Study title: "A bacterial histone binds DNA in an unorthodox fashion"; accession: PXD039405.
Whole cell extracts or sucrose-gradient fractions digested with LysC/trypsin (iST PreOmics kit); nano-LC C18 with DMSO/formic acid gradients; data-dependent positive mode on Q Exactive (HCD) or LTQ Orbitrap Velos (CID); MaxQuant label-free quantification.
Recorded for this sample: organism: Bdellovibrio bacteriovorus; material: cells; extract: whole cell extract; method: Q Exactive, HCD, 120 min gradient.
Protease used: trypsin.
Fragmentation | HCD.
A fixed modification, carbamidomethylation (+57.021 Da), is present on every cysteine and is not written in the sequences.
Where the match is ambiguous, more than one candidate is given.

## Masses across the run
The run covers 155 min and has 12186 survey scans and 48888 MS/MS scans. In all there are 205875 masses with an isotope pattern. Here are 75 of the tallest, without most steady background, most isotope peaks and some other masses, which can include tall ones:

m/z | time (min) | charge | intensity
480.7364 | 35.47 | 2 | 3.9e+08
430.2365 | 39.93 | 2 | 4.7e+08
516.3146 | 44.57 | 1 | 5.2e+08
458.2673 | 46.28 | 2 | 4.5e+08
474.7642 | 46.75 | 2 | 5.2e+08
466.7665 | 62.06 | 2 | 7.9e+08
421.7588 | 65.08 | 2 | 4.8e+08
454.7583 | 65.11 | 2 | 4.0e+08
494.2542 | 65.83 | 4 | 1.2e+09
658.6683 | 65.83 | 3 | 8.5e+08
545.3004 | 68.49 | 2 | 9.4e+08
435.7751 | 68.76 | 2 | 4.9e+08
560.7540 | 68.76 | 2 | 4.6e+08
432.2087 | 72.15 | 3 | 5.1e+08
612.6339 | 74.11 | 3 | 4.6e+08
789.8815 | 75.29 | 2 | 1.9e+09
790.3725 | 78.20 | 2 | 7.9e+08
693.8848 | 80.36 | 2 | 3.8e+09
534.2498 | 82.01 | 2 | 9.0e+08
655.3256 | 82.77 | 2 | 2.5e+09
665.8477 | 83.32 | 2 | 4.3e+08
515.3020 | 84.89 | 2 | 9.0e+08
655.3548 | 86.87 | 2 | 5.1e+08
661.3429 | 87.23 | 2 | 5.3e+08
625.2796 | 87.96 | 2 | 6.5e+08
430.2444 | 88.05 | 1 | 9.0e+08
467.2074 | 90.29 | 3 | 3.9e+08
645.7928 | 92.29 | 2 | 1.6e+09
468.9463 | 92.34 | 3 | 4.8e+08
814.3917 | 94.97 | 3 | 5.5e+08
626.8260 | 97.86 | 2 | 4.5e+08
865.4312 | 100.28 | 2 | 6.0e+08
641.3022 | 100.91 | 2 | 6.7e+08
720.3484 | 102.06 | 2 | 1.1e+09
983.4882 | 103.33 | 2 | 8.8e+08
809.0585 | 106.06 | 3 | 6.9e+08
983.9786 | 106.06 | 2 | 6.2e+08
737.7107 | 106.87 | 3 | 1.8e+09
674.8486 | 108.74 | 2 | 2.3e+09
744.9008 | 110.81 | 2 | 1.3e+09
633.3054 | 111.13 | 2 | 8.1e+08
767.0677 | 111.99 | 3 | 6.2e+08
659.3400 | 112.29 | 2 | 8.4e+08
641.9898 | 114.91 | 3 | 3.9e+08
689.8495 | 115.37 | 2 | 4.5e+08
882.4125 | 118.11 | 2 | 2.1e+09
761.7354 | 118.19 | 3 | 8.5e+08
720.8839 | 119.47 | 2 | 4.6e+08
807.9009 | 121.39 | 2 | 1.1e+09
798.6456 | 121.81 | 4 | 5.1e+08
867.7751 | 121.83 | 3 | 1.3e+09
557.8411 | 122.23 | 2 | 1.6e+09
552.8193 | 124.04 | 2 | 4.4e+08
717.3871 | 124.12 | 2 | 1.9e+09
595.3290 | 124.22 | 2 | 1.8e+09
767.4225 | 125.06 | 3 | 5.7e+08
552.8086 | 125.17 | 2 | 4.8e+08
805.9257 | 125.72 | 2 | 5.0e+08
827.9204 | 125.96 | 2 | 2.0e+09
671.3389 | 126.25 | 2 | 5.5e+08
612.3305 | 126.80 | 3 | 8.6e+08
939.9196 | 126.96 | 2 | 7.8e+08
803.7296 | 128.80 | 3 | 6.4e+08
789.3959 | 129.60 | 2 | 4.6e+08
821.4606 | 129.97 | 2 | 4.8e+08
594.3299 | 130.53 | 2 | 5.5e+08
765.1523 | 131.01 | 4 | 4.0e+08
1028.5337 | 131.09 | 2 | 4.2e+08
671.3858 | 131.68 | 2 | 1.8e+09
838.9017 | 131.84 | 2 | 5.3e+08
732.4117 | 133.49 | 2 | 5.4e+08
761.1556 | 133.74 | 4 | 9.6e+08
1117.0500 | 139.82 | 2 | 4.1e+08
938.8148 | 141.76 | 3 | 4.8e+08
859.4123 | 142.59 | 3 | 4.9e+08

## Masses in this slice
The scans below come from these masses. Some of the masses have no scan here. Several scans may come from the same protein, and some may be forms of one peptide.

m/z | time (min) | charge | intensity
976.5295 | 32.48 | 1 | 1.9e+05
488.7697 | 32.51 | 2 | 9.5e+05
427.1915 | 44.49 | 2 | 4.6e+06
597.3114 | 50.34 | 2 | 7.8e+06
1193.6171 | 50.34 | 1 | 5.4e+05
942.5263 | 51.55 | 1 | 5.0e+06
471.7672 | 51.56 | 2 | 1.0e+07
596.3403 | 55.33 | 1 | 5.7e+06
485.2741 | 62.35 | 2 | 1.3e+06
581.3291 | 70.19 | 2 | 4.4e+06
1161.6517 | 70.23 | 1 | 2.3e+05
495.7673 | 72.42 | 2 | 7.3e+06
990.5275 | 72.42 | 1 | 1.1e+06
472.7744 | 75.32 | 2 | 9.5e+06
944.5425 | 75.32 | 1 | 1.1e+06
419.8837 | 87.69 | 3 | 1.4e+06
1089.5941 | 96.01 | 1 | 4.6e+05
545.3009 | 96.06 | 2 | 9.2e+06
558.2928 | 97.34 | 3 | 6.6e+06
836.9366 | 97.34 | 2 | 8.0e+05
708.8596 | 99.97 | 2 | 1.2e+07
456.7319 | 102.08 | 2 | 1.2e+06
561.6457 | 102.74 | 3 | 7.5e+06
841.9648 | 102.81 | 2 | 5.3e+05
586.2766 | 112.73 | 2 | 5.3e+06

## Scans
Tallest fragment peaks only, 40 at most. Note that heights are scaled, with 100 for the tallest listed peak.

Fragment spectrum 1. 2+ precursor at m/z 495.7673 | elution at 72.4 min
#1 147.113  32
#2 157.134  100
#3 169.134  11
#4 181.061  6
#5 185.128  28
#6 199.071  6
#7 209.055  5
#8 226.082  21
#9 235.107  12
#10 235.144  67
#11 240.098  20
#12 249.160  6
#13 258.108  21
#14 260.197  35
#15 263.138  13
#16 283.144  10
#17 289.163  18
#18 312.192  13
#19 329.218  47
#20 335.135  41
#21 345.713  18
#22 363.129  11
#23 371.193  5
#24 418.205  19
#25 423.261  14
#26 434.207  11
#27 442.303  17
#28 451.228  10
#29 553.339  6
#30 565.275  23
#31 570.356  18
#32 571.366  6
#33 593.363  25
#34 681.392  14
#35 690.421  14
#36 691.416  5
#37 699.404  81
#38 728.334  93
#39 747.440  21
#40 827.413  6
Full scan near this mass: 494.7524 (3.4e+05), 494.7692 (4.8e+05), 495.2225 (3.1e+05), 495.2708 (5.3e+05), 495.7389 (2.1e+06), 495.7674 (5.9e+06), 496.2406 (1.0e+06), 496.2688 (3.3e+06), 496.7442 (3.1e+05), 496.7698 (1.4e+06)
Interpretation: ENGPVAYLK
Chance of being right: 0.99
Marked peaks: 260.197 -> y(2); 147.113 -> y(1); 593.363 -> y(5); 226.082 -> b(2)-H2O; 747.440 -> y(7); 345.713 -> y(6)++; 423.261 -> y(3); 690.421 -> y(6)

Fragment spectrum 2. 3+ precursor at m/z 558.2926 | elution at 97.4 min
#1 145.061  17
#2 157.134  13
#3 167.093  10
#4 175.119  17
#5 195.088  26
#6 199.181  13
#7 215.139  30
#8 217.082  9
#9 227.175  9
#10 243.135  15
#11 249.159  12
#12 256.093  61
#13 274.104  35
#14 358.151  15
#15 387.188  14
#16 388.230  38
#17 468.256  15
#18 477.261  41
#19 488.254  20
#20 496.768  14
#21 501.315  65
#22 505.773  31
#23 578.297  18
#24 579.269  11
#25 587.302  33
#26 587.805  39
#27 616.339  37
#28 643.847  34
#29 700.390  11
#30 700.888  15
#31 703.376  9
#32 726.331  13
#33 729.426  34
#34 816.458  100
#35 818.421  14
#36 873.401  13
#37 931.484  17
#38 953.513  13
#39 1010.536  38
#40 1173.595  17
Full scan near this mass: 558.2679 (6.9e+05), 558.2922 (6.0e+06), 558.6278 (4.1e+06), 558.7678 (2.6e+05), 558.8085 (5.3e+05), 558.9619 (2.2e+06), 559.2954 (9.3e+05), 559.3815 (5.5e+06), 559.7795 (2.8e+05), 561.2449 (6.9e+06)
Interpretation: GSEILYGHSLDIGGVR
Chance of being right: 0.99
Marked peaks: 816.458 -> y(8); 501.315 -> y(5); 256.093 -> b(3)-H2O; 477.261 -> y(9)++; 587.805 -> y(11)++ isotope; 388.230 -> y(4); 1010.536 -> y(10); 616.339 -> y(6); 274.104 -> b(3); 643.847 -> y(12)++; 729.426 -> y(7); 587.302 -> y(11)++; 505.773 -> y(10)++; 215.139 -> EI-CO internal; 195.088 -> GH internal; 578.297 -> y(11)-H2O++; 1173.595 -> y(11); 145.061 -> b(2); 175.119 -> y(1); 468.256 -> y(9)-H2O++; 243.135 -> EI internal; 358.151 -> YGH internal; 700.888 -> y(13)++ isotope; 387.188 -> b(4); 496.768 -> y(10)-H2O++; 953.513 -> y(9); 199.181 -> IL-CO internal; 700.390 -> y(13)++; 167.093 -> GH-CO internal; 227.175 -> IL internal; 217.082 -> SE internal

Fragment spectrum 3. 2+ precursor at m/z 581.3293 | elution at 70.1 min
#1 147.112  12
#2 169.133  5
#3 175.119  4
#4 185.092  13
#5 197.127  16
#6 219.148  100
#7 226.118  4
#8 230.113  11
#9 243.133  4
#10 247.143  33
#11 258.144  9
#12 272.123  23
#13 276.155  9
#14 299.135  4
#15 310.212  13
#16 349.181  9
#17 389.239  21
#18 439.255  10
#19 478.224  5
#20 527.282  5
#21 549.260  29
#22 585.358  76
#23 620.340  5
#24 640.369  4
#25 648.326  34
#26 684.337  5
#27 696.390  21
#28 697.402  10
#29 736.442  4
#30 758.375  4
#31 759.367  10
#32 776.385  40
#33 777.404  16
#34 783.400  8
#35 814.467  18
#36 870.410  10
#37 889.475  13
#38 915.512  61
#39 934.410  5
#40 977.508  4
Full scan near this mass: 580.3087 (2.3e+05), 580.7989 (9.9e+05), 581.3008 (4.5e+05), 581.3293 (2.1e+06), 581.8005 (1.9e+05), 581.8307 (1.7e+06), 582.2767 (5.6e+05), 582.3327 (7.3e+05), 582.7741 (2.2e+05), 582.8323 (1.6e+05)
Interpretation: FVTTQPVIEK
Chance of being right: 0.99
Marked peaks: 219.148 -> a(2); 585.358 -> y(5); 915.512 -> y(8); 247.143 -> b(2); 696.390 -> y(6)-NH3; 389.239 -> y(3); 814.467 -> y(7); 197.127 -> PV internal; 310.212 -> PVI internal; 147.112 -> y(1); 230.113 -> TQ internal; 439.255 -> PVIE internal; 276.155 -> y(2); 258.144 -> y(2)-H2O; 169.133 -> PV-CO internal; 243.133 -> IE internal; 226.118 -> QP internal
Looks chimeric with: GDVIQVAESSR, charge 2, m/z 580.80; its peaks: 175.119 -> y(1); 272.123 -> b(3); 349.181 -> y(3); 478.224 -> y(4); 549.260 -> y(5); 648.326 -> y(6); 776.385 -> y(7); 889.475 -> y(8)

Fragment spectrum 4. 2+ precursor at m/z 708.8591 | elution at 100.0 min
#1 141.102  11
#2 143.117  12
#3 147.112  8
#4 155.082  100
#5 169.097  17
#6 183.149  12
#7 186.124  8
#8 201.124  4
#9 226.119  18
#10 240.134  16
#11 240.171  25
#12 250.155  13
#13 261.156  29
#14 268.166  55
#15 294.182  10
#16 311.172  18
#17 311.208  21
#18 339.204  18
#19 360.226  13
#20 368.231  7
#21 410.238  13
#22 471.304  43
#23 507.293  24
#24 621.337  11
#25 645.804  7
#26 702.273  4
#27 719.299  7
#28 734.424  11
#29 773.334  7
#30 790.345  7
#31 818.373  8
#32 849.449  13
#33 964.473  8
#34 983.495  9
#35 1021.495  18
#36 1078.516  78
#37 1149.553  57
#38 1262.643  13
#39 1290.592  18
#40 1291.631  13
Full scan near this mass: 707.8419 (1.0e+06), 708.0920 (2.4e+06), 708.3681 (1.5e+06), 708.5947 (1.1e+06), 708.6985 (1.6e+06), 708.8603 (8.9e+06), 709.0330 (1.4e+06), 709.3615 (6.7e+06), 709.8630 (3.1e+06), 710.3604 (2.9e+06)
Interpretation: GPLAGGDDLNFVNK
Chance of being right: 0.99
Marked peaks: 155.082 -> b(2); 1078.516 -> y(10); 1149.553 -> y(11); 268.166 -> b(3); 261.156 -> y(2); 240.171 -> a(3); 507.293 -> y(4); 311.208 -> a(4); 339.204 -> b(4); 1021.495 -> y(9); 250.155 -> b(3)-H2O; 1262.643 -> y(12); 849.449 -> y(7); 360.226 -> y(3); 734.424 -> y(6); 621.337 -> y(5); 964.473 -> y(8); 147.112 -> y(1)

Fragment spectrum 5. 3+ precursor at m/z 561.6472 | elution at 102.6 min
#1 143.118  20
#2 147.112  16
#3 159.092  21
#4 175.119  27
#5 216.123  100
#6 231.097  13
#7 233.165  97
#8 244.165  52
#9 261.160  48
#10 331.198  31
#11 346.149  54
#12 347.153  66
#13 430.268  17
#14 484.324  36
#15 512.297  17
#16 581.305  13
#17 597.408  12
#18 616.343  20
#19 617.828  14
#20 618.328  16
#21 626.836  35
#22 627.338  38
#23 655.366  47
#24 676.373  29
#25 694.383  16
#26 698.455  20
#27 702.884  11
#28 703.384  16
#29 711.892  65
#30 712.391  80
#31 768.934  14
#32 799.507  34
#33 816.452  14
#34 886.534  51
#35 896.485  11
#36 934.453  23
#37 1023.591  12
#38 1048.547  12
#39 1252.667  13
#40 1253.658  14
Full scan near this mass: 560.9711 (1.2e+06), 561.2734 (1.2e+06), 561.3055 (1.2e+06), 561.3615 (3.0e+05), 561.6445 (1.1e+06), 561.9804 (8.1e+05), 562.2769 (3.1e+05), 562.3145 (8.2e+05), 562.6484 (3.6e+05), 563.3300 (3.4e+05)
Interpretation: FLAVGGDHSTTLPVLR
Chance of being right: 0.99
Marked peaks: 233.165 -> a(2); 712.391 -> y(14)++ isotope; 711.892 -> y(14)++; 886.534 -> y(8); 261.160 -> b(2); 627.338 -> y(12)++ isotope; 484.324 -> y(4); 626.836 -> y(12)++; 799.507 -> y(7); 676.373 -> y(13)++; 175.119 -> y(1); 698.455 -> y(6); 512.297 -> y(9)++; 703.384 -> y(14)-H2O++ isotope; 618.328 -> y(12)-NH3++; 617.828 -> y(12)-H2O++; 1252.667 -> y(12); 1023.591 -> y(9); 597.408 -> y(5); 702.884 -> y(14)-H2O++

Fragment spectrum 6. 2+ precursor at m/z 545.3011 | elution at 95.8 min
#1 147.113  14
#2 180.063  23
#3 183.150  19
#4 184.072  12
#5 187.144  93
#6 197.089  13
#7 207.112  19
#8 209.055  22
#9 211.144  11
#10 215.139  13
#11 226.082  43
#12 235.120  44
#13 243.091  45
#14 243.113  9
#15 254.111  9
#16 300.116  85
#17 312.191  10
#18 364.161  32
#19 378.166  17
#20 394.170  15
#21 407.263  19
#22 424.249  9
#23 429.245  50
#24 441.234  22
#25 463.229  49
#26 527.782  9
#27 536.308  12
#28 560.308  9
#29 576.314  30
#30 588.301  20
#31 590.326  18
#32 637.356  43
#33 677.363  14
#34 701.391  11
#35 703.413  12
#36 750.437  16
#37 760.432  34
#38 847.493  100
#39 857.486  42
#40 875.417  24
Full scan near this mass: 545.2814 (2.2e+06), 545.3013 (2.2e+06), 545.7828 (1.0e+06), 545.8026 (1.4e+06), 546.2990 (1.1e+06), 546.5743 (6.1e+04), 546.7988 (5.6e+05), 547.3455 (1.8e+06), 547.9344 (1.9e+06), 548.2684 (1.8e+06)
Interpretation: NQPITEFLK
Chance of being right: 0.99
Marked peaks: 847.493 -> y(7); 637.356 -> y(5); 226.082 -> b(2)-NH3; 441.234 -> PITE internal; 588.301 -> PITEF internal; 407.263 -> y(3); 378.166 -> TEF internal; 750.437 -> y(6); 147.113 -> y(1); 536.308 -> y(4); 701.391 -> PITEFL internal; 312.191 -> PIT internal; 424.249 -> y(7)++

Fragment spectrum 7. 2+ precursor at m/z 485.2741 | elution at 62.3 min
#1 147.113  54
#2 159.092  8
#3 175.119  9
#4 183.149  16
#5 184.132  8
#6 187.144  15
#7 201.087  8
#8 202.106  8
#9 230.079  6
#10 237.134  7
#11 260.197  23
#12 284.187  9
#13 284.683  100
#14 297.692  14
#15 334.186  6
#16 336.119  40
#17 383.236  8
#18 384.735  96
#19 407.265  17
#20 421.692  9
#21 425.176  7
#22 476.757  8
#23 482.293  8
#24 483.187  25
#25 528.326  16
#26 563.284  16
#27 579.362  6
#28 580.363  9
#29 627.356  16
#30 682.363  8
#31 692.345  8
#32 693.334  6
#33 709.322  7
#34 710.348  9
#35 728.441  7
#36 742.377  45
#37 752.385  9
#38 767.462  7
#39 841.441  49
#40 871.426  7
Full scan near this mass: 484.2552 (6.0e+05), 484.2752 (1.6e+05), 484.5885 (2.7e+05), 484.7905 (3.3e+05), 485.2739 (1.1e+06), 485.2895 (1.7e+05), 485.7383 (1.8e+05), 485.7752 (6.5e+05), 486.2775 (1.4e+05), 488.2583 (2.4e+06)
Interpretation: KVDGYFLK
Chance of being right: 0.99
Marked peaks: 147.113 -> y(1); 841.441 -> y(7); 742.377 -> y(6); 336.119 -> DGY internal; 483.187 -> DGYF internal; 260.197 -> y(2); 407.265 -> y(3); 627.356 -> y(5); 563.284 -> b(5); 710.348 -> b(6); 692.345 -> b(6)-H2O; 476.757 -> precursor-NH3++; 693.334 -> b(6)-NH3

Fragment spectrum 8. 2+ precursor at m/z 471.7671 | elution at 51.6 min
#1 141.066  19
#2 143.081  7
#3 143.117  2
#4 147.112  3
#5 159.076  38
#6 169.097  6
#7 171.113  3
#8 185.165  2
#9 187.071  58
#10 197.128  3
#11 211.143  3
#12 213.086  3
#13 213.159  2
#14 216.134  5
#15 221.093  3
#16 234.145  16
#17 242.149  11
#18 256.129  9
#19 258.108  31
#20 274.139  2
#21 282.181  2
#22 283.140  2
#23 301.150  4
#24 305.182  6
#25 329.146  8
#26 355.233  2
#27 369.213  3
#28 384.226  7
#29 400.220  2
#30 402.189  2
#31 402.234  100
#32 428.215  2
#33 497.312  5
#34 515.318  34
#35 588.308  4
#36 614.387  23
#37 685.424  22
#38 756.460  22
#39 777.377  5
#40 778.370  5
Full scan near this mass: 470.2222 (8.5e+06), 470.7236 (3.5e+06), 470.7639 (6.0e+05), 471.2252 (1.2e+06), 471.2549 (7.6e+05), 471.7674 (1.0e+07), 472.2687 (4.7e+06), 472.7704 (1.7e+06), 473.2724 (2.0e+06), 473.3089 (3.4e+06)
Interpretation: GEAAVLPASK
Chance of being right: 0.99
Marked peaks: 402.234 -> y(4); 187.071 -> b(2); 159.076 -> a(2); 515.318 -> y(5); 258.108 -> b(3); 614.387 -> y(6); 756.460 -> y(8); 685.424 -> y(7); 234.145 -> y(2); 242.149 -> AAV internal; 256.129 -> PAS internal; 329.146 -> b(4); 384.226 -> y(4)-H2O; 143.081 -> AA internal; 305.182 -> y(3); 169.097 -> PA internal; 497.312 -> y(5)-H2O; 216.134 -> y(2)-H2O; 301.150 -> a(4); 369.213 -> LPAS internal; 211.143 -> LP internal; 147.112 -> y(1); 171.113 -> AV internal; 185.165 -> VL-CO internal; 282.181 -> LPA internal; 428.215 -> b(5); 213.159 -> VL internal; 143.117 -> AV-CO internal; 400.220 -> a(5); 355.233 -> AAVL internal

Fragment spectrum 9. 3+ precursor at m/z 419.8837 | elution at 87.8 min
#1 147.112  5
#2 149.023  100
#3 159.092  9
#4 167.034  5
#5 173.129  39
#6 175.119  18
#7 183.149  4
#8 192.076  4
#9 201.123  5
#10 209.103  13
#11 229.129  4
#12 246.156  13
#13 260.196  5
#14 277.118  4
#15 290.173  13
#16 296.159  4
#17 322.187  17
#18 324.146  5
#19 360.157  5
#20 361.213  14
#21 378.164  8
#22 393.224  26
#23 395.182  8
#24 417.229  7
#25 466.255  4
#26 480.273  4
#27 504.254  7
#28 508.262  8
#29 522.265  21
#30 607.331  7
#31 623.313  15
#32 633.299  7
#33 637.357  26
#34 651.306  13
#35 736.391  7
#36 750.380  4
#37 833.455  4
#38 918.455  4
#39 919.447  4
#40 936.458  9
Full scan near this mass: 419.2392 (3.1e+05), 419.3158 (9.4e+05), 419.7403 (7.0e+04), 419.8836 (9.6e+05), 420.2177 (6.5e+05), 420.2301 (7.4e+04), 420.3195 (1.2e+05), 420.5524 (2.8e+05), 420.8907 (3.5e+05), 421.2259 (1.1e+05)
Interpretation: LAHWVEEFAR
Chance of being right: 0.99
Marked peaks: 393.224 -> y(3); 522.265 -> y(4); 175.119 -> y(1); 322.187 -> b(3); 651.306 -> y(5); 246.156 -> y(2); 159.092 -> immonium W; 936.458 -> y(7); 508.262 -> b(4); 395.182 -> AHW internal; 504.254 -> y(4)-H2O; 633.299 -> y(5)-H2O; 607.331 -> b(5); 480.273 -> a(4); 229.129 -> y(2)-NH3; 750.380 -> y(6); 918.455 -> y(7)-H2O

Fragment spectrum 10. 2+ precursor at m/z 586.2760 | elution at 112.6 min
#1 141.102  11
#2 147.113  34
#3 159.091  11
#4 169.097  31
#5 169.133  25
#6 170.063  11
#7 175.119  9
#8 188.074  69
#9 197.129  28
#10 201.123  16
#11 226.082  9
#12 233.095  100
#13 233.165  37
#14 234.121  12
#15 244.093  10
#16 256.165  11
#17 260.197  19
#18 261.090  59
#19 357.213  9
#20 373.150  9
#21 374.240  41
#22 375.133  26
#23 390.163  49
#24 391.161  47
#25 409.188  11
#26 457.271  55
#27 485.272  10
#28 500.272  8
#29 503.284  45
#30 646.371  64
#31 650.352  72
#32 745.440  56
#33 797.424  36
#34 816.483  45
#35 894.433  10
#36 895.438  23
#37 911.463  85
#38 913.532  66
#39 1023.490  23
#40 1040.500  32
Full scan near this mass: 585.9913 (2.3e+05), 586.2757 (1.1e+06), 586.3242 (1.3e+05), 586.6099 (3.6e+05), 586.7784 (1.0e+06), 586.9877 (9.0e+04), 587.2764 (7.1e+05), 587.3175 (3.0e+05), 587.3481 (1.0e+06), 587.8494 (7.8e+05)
Interpretation: MENFFENLK
Chance of being right: 0.99
Marked peaks: 233.095 -> a(2); 911.463 -> y(7); 650.352 -> y(5); 261.090 -> b(2); 391.161 -> ENF internal; 503.284 -> y(4); 374.240 -> y(3); 797.424 -> y(6); 147.113 -> y(1); 1040.500 -> y(8); 375.133 -> b(3); 260.197 -> y(2); 409.188 -> NFF internal; 485.272 -> y(4)-H2O; 894.433 -> y(7)-NH3; 244.093 -> EN internal; 357.213 -> y(3)-NH3; 373.150 -> ENF-H2O internal; 226.082 -> EN-H2O internal

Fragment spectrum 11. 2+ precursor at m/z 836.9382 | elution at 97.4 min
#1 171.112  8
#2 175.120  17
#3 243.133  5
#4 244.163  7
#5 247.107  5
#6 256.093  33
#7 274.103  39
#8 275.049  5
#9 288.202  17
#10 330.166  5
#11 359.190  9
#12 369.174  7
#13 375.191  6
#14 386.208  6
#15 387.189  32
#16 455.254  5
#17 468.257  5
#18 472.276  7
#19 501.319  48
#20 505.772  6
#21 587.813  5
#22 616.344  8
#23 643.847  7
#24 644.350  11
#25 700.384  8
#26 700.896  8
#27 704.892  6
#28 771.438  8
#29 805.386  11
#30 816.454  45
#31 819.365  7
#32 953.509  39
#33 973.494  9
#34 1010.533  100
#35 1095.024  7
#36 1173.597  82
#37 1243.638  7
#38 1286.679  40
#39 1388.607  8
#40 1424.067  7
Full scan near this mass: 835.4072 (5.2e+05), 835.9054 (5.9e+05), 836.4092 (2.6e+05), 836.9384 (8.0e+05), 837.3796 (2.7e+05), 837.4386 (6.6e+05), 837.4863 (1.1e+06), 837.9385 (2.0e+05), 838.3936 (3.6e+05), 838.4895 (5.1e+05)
Same neutral mass as scan 2, in a different charge state and at about the same time. Recurring here: that scan's y(6), y(8), y(9), y(10), y(10)++, y(11), y(12)++ and y(13)++.
Interpretation: GSEILYGHSLDIGGVR
Chance of being right: 0.99
Marked peaks: 1010.533 -> y(10); 1173.597 -> y(11); 501.319 -> y(5); 816.454 -> y(8); 1286.679 -> y(12); 274.103 -> b(3); 953.509 -> y(9); 256.093 -> b(3)-H2O; 387.189 -> b(4); 175.120 -> y(1); 359.190 -> a(4); 171.112 -> IG internal; 616.344 -> y(6); 700.384 -> y(13)++; 369.174 -> b(4)-H2O; 643.847 -> y(12)++; 505.772 -> y(10)++; 468.257 -> y(9)-H2O++; 330.166 -> SEI internal; 243.133 -> EI internal

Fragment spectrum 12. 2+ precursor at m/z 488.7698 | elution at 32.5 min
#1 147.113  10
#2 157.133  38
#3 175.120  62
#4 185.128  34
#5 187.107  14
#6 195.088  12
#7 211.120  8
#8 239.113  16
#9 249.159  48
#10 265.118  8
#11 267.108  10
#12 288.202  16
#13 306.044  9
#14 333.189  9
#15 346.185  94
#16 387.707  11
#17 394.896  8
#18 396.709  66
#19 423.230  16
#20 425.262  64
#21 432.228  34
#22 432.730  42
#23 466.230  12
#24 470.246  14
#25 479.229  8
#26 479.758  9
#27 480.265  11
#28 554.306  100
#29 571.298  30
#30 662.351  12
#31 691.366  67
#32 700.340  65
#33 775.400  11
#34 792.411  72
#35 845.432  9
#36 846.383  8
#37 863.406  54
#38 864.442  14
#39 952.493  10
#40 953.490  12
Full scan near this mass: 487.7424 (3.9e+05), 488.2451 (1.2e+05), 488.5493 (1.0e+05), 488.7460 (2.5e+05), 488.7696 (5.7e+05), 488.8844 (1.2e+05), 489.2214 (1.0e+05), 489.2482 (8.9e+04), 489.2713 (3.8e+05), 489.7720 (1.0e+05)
Interpretation: LATHEHLR
Chance of being right: 0.99
Marked peaks: 554.306 -> y(4); 346.185 -> y(5)++; 792.411 -> y(6); 691.366 -> y(5); 396.709 -> y(6)++; 425.262 -> y(3); 175.120 -> y(1); 157.133 -> a(2); 185.128 -> b(2); 432.228 -> y(7)++; 423.230 -> b(4); 239.113 -> TH internal; 288.202 -> y(2); 387.707 -> y(6)-H2O++; 267.108 -> HE internal; 479.758 -> precursor-H2O++; 845.432 -> y(7)-H2O; 211.120 -> TH-CO internal

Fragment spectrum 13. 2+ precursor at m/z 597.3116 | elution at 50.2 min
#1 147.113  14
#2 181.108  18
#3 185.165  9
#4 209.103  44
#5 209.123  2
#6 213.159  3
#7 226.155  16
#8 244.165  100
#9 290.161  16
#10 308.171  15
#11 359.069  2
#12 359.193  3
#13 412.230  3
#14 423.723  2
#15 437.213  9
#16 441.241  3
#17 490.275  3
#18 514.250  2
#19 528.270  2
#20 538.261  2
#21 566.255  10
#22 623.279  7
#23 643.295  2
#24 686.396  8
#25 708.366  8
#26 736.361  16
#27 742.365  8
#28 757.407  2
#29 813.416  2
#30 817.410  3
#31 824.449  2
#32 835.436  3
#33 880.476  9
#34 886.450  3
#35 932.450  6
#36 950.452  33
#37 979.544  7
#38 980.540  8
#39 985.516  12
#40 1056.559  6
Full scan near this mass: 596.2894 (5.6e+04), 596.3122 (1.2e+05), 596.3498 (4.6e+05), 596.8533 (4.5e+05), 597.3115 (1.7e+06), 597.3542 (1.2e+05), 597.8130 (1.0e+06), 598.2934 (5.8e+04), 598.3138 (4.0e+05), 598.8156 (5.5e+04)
Interpretation: HAVEEGLVDPK
Chance of being right: 0.99
Marked peaks: 244.165 -> y(2); 209.103 -> b(2); 950.452 -> b(9); 181.108 -> a(2); 290.161 -> b(3)-H2O; 226.155 -> y(2)-H2O; 736.361 -> b(7); 308.171 -> b(3); 147.113 -> y(1); 985.516 -> y(9); 566.255 -> b(5); 437.213 -> b(4); 185.165 -> LV-CO internal; 708.366 -> a(7); 623.279 -> b(6); 1056.559 -> y(10); 932.450 -> b(9)-H2O; 886.450 -> y(8); 835.436 -> b(8); 359.193 -> y(3); 213.159 -> LV internal; 817.410 -> b(8)-H2O; 757.407 -> y(7); 538.261 -> a(5)

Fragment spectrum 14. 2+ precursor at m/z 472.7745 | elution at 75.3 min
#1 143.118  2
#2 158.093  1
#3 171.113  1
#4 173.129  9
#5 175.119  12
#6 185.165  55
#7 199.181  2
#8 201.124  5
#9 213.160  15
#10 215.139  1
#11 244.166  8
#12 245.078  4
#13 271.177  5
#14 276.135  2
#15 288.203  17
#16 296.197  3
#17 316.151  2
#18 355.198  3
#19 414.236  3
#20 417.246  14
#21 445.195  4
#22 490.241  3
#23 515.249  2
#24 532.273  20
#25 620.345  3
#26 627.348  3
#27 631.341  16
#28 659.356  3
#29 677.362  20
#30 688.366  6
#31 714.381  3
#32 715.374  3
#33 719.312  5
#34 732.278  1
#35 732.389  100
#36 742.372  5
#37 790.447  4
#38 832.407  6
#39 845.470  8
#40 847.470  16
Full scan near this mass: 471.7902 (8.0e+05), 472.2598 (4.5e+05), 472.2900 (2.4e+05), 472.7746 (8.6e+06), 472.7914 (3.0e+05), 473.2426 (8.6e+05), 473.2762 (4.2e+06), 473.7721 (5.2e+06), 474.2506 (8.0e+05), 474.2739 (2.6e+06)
Interpretation: VITVDEIR
Chance of being right: 0.99
Marked peaks: 732.389 -> y(6); 185.165 -> a(2); 532.273 -> y(4); 288.203 -> y(2); 631.341 -> y(5); 213.160 -> b(2); 417.246 -> y(3); 175.119 -> y(1); 173.129 -> TV-CO internal; 845.470 -> y(7); 271.177 -> y(2)-NH3; 201.124 -> TV internal; 245.078 -> DE internal; 445.195 -> TVDE internal; 414.236 -> y(7)-H2O++; 296.197 -> b(3)-H2O; 714.381 -> y(6)-H2O; 316.151 -> TVD internal; 515.249 -> y(4)-NH3; 215.139 -> IT internal; 158.093 -> y(1)-NH3

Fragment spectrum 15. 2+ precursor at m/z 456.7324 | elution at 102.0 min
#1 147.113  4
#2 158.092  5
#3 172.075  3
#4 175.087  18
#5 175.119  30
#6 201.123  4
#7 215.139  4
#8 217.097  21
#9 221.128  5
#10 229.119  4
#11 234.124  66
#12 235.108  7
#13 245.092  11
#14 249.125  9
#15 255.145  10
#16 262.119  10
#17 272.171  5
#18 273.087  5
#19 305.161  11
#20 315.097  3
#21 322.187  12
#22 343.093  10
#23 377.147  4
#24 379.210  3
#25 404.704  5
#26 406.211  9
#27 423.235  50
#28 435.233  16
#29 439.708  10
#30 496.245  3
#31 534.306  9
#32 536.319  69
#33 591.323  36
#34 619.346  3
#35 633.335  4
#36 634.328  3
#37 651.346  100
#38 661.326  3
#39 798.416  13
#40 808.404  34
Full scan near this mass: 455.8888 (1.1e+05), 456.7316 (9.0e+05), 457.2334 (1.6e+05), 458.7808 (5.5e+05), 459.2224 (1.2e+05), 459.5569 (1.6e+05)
Interpretation: NFDITFR
Chance of being right: 0.99
Marked peaks: 651.346 -> y(5); 536.319 -> y(4); 234.124 -> a(2); 423.235 -> y(3); 175.119 -> y(1); 798.416 -> y(6); 322.187 -> y(2); 305.161 -> y(2)-NH3; 245.092 -> b(2)-NH3; 262.119 -> b(2); 406.211 -> y(3)-NH3; 249.125 -> TF internal; 158.092 -> y(1)-NH3; 221.128 -> TF-CO internal; 229.119 -> DI internal; 633.335 -> y(5)-H2O; 377.147 -> b(3); 201.123 -> DI-CO internal; 215.139 -> IT internal

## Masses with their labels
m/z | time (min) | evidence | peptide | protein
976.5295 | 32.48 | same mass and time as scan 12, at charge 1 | LATHEHLR | Mevalonate kinase (Q6MMK0)
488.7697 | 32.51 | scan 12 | LATHEHLR | Mevalonate kinase (Q6MMK0)
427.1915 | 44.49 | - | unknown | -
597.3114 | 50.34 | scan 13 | HAVEEGLVDPK | speB
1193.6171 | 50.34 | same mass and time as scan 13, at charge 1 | HAVEEGLVDPK | speB
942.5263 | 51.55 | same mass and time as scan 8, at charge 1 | GEAAVLPASK | atpB
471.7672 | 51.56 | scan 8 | GEAAVLPASK | atpB
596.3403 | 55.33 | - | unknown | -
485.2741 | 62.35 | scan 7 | KVDGYFLK | Ppx/GppA phosphatase N-terminal domain-containing protein (Q6MRL6)
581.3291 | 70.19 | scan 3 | FVTTQPVIEK | Ppx/GppA phosphatase N-terminal domain-containing protein (Q6MRL6)
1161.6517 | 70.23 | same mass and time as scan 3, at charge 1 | FVTTQPVIEK | Ppx/GppA phosphatase N-terminal domain-containing protein (Q6MRL6)
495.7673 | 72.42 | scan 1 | ENGPVAYLK | atpB
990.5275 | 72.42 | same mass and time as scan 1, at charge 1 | ENGPVAYLK | atpB
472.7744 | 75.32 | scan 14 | VITVDEIR | speB
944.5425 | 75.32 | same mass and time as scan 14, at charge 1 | VITVDEIR | speB
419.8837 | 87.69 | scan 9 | LAHWVEEFAR | Ppx/GppA phosphatase N-terminal domain-containing protein (Q6MRL6)
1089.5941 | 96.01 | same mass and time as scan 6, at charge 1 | NQPITEFLK | speB
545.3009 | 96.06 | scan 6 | NQPITEFLK | speB
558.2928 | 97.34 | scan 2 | GSEILYGHSLDIGGVR | Ppx/GppA phosphatase N-terminal domain-containing protein (Q6MRL6)
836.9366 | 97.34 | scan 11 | GSEILYGHSLDIGGVR | Ppx/GppA phosphatase N-terminal domain-containing protein (Q6MRL6)
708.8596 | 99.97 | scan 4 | GPLAGGDDLNFVNK | speB
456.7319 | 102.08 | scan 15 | NFDITFR | Mevalonate kinase (Q6MMK0)
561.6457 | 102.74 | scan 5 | FLAVGGDHSTTLPVLR | speB
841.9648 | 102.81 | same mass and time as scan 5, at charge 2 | FLAVGGDHSTTLPVLR | speB
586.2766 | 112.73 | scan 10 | MENFFENLK | speB

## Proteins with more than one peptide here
- Scans 1 and 8: 2 peptides of ATP synthase subunit a (atpB, Q6MRR3). These scans cover residues 43-52 and 132-140 of its 229 residues.
- Scans 2, 3, 7, 9 and 11: 4 peptides of Ppx/GppA phosphatase N-terminal domain-containing protein (Bd0061, Q6MRL6). These scans cover residues 148-163, 168-177, 227-234 and 238-247 of its 304 residues.
- Scans 4, 5, 6, 10, 13 and 14: 6 peptides of Agmatinase (speB, Q6MHV0). These scans cover residues 77-85, 120-135, 173-183, 192-205 and 210-226 of its 315 residues.
- Scans 12 and 15: 2 peptides of Mevalonate kinase (Bd1628, Q6MMK0). These scans cover residues 67-73 and 175-182 of its 299 residues.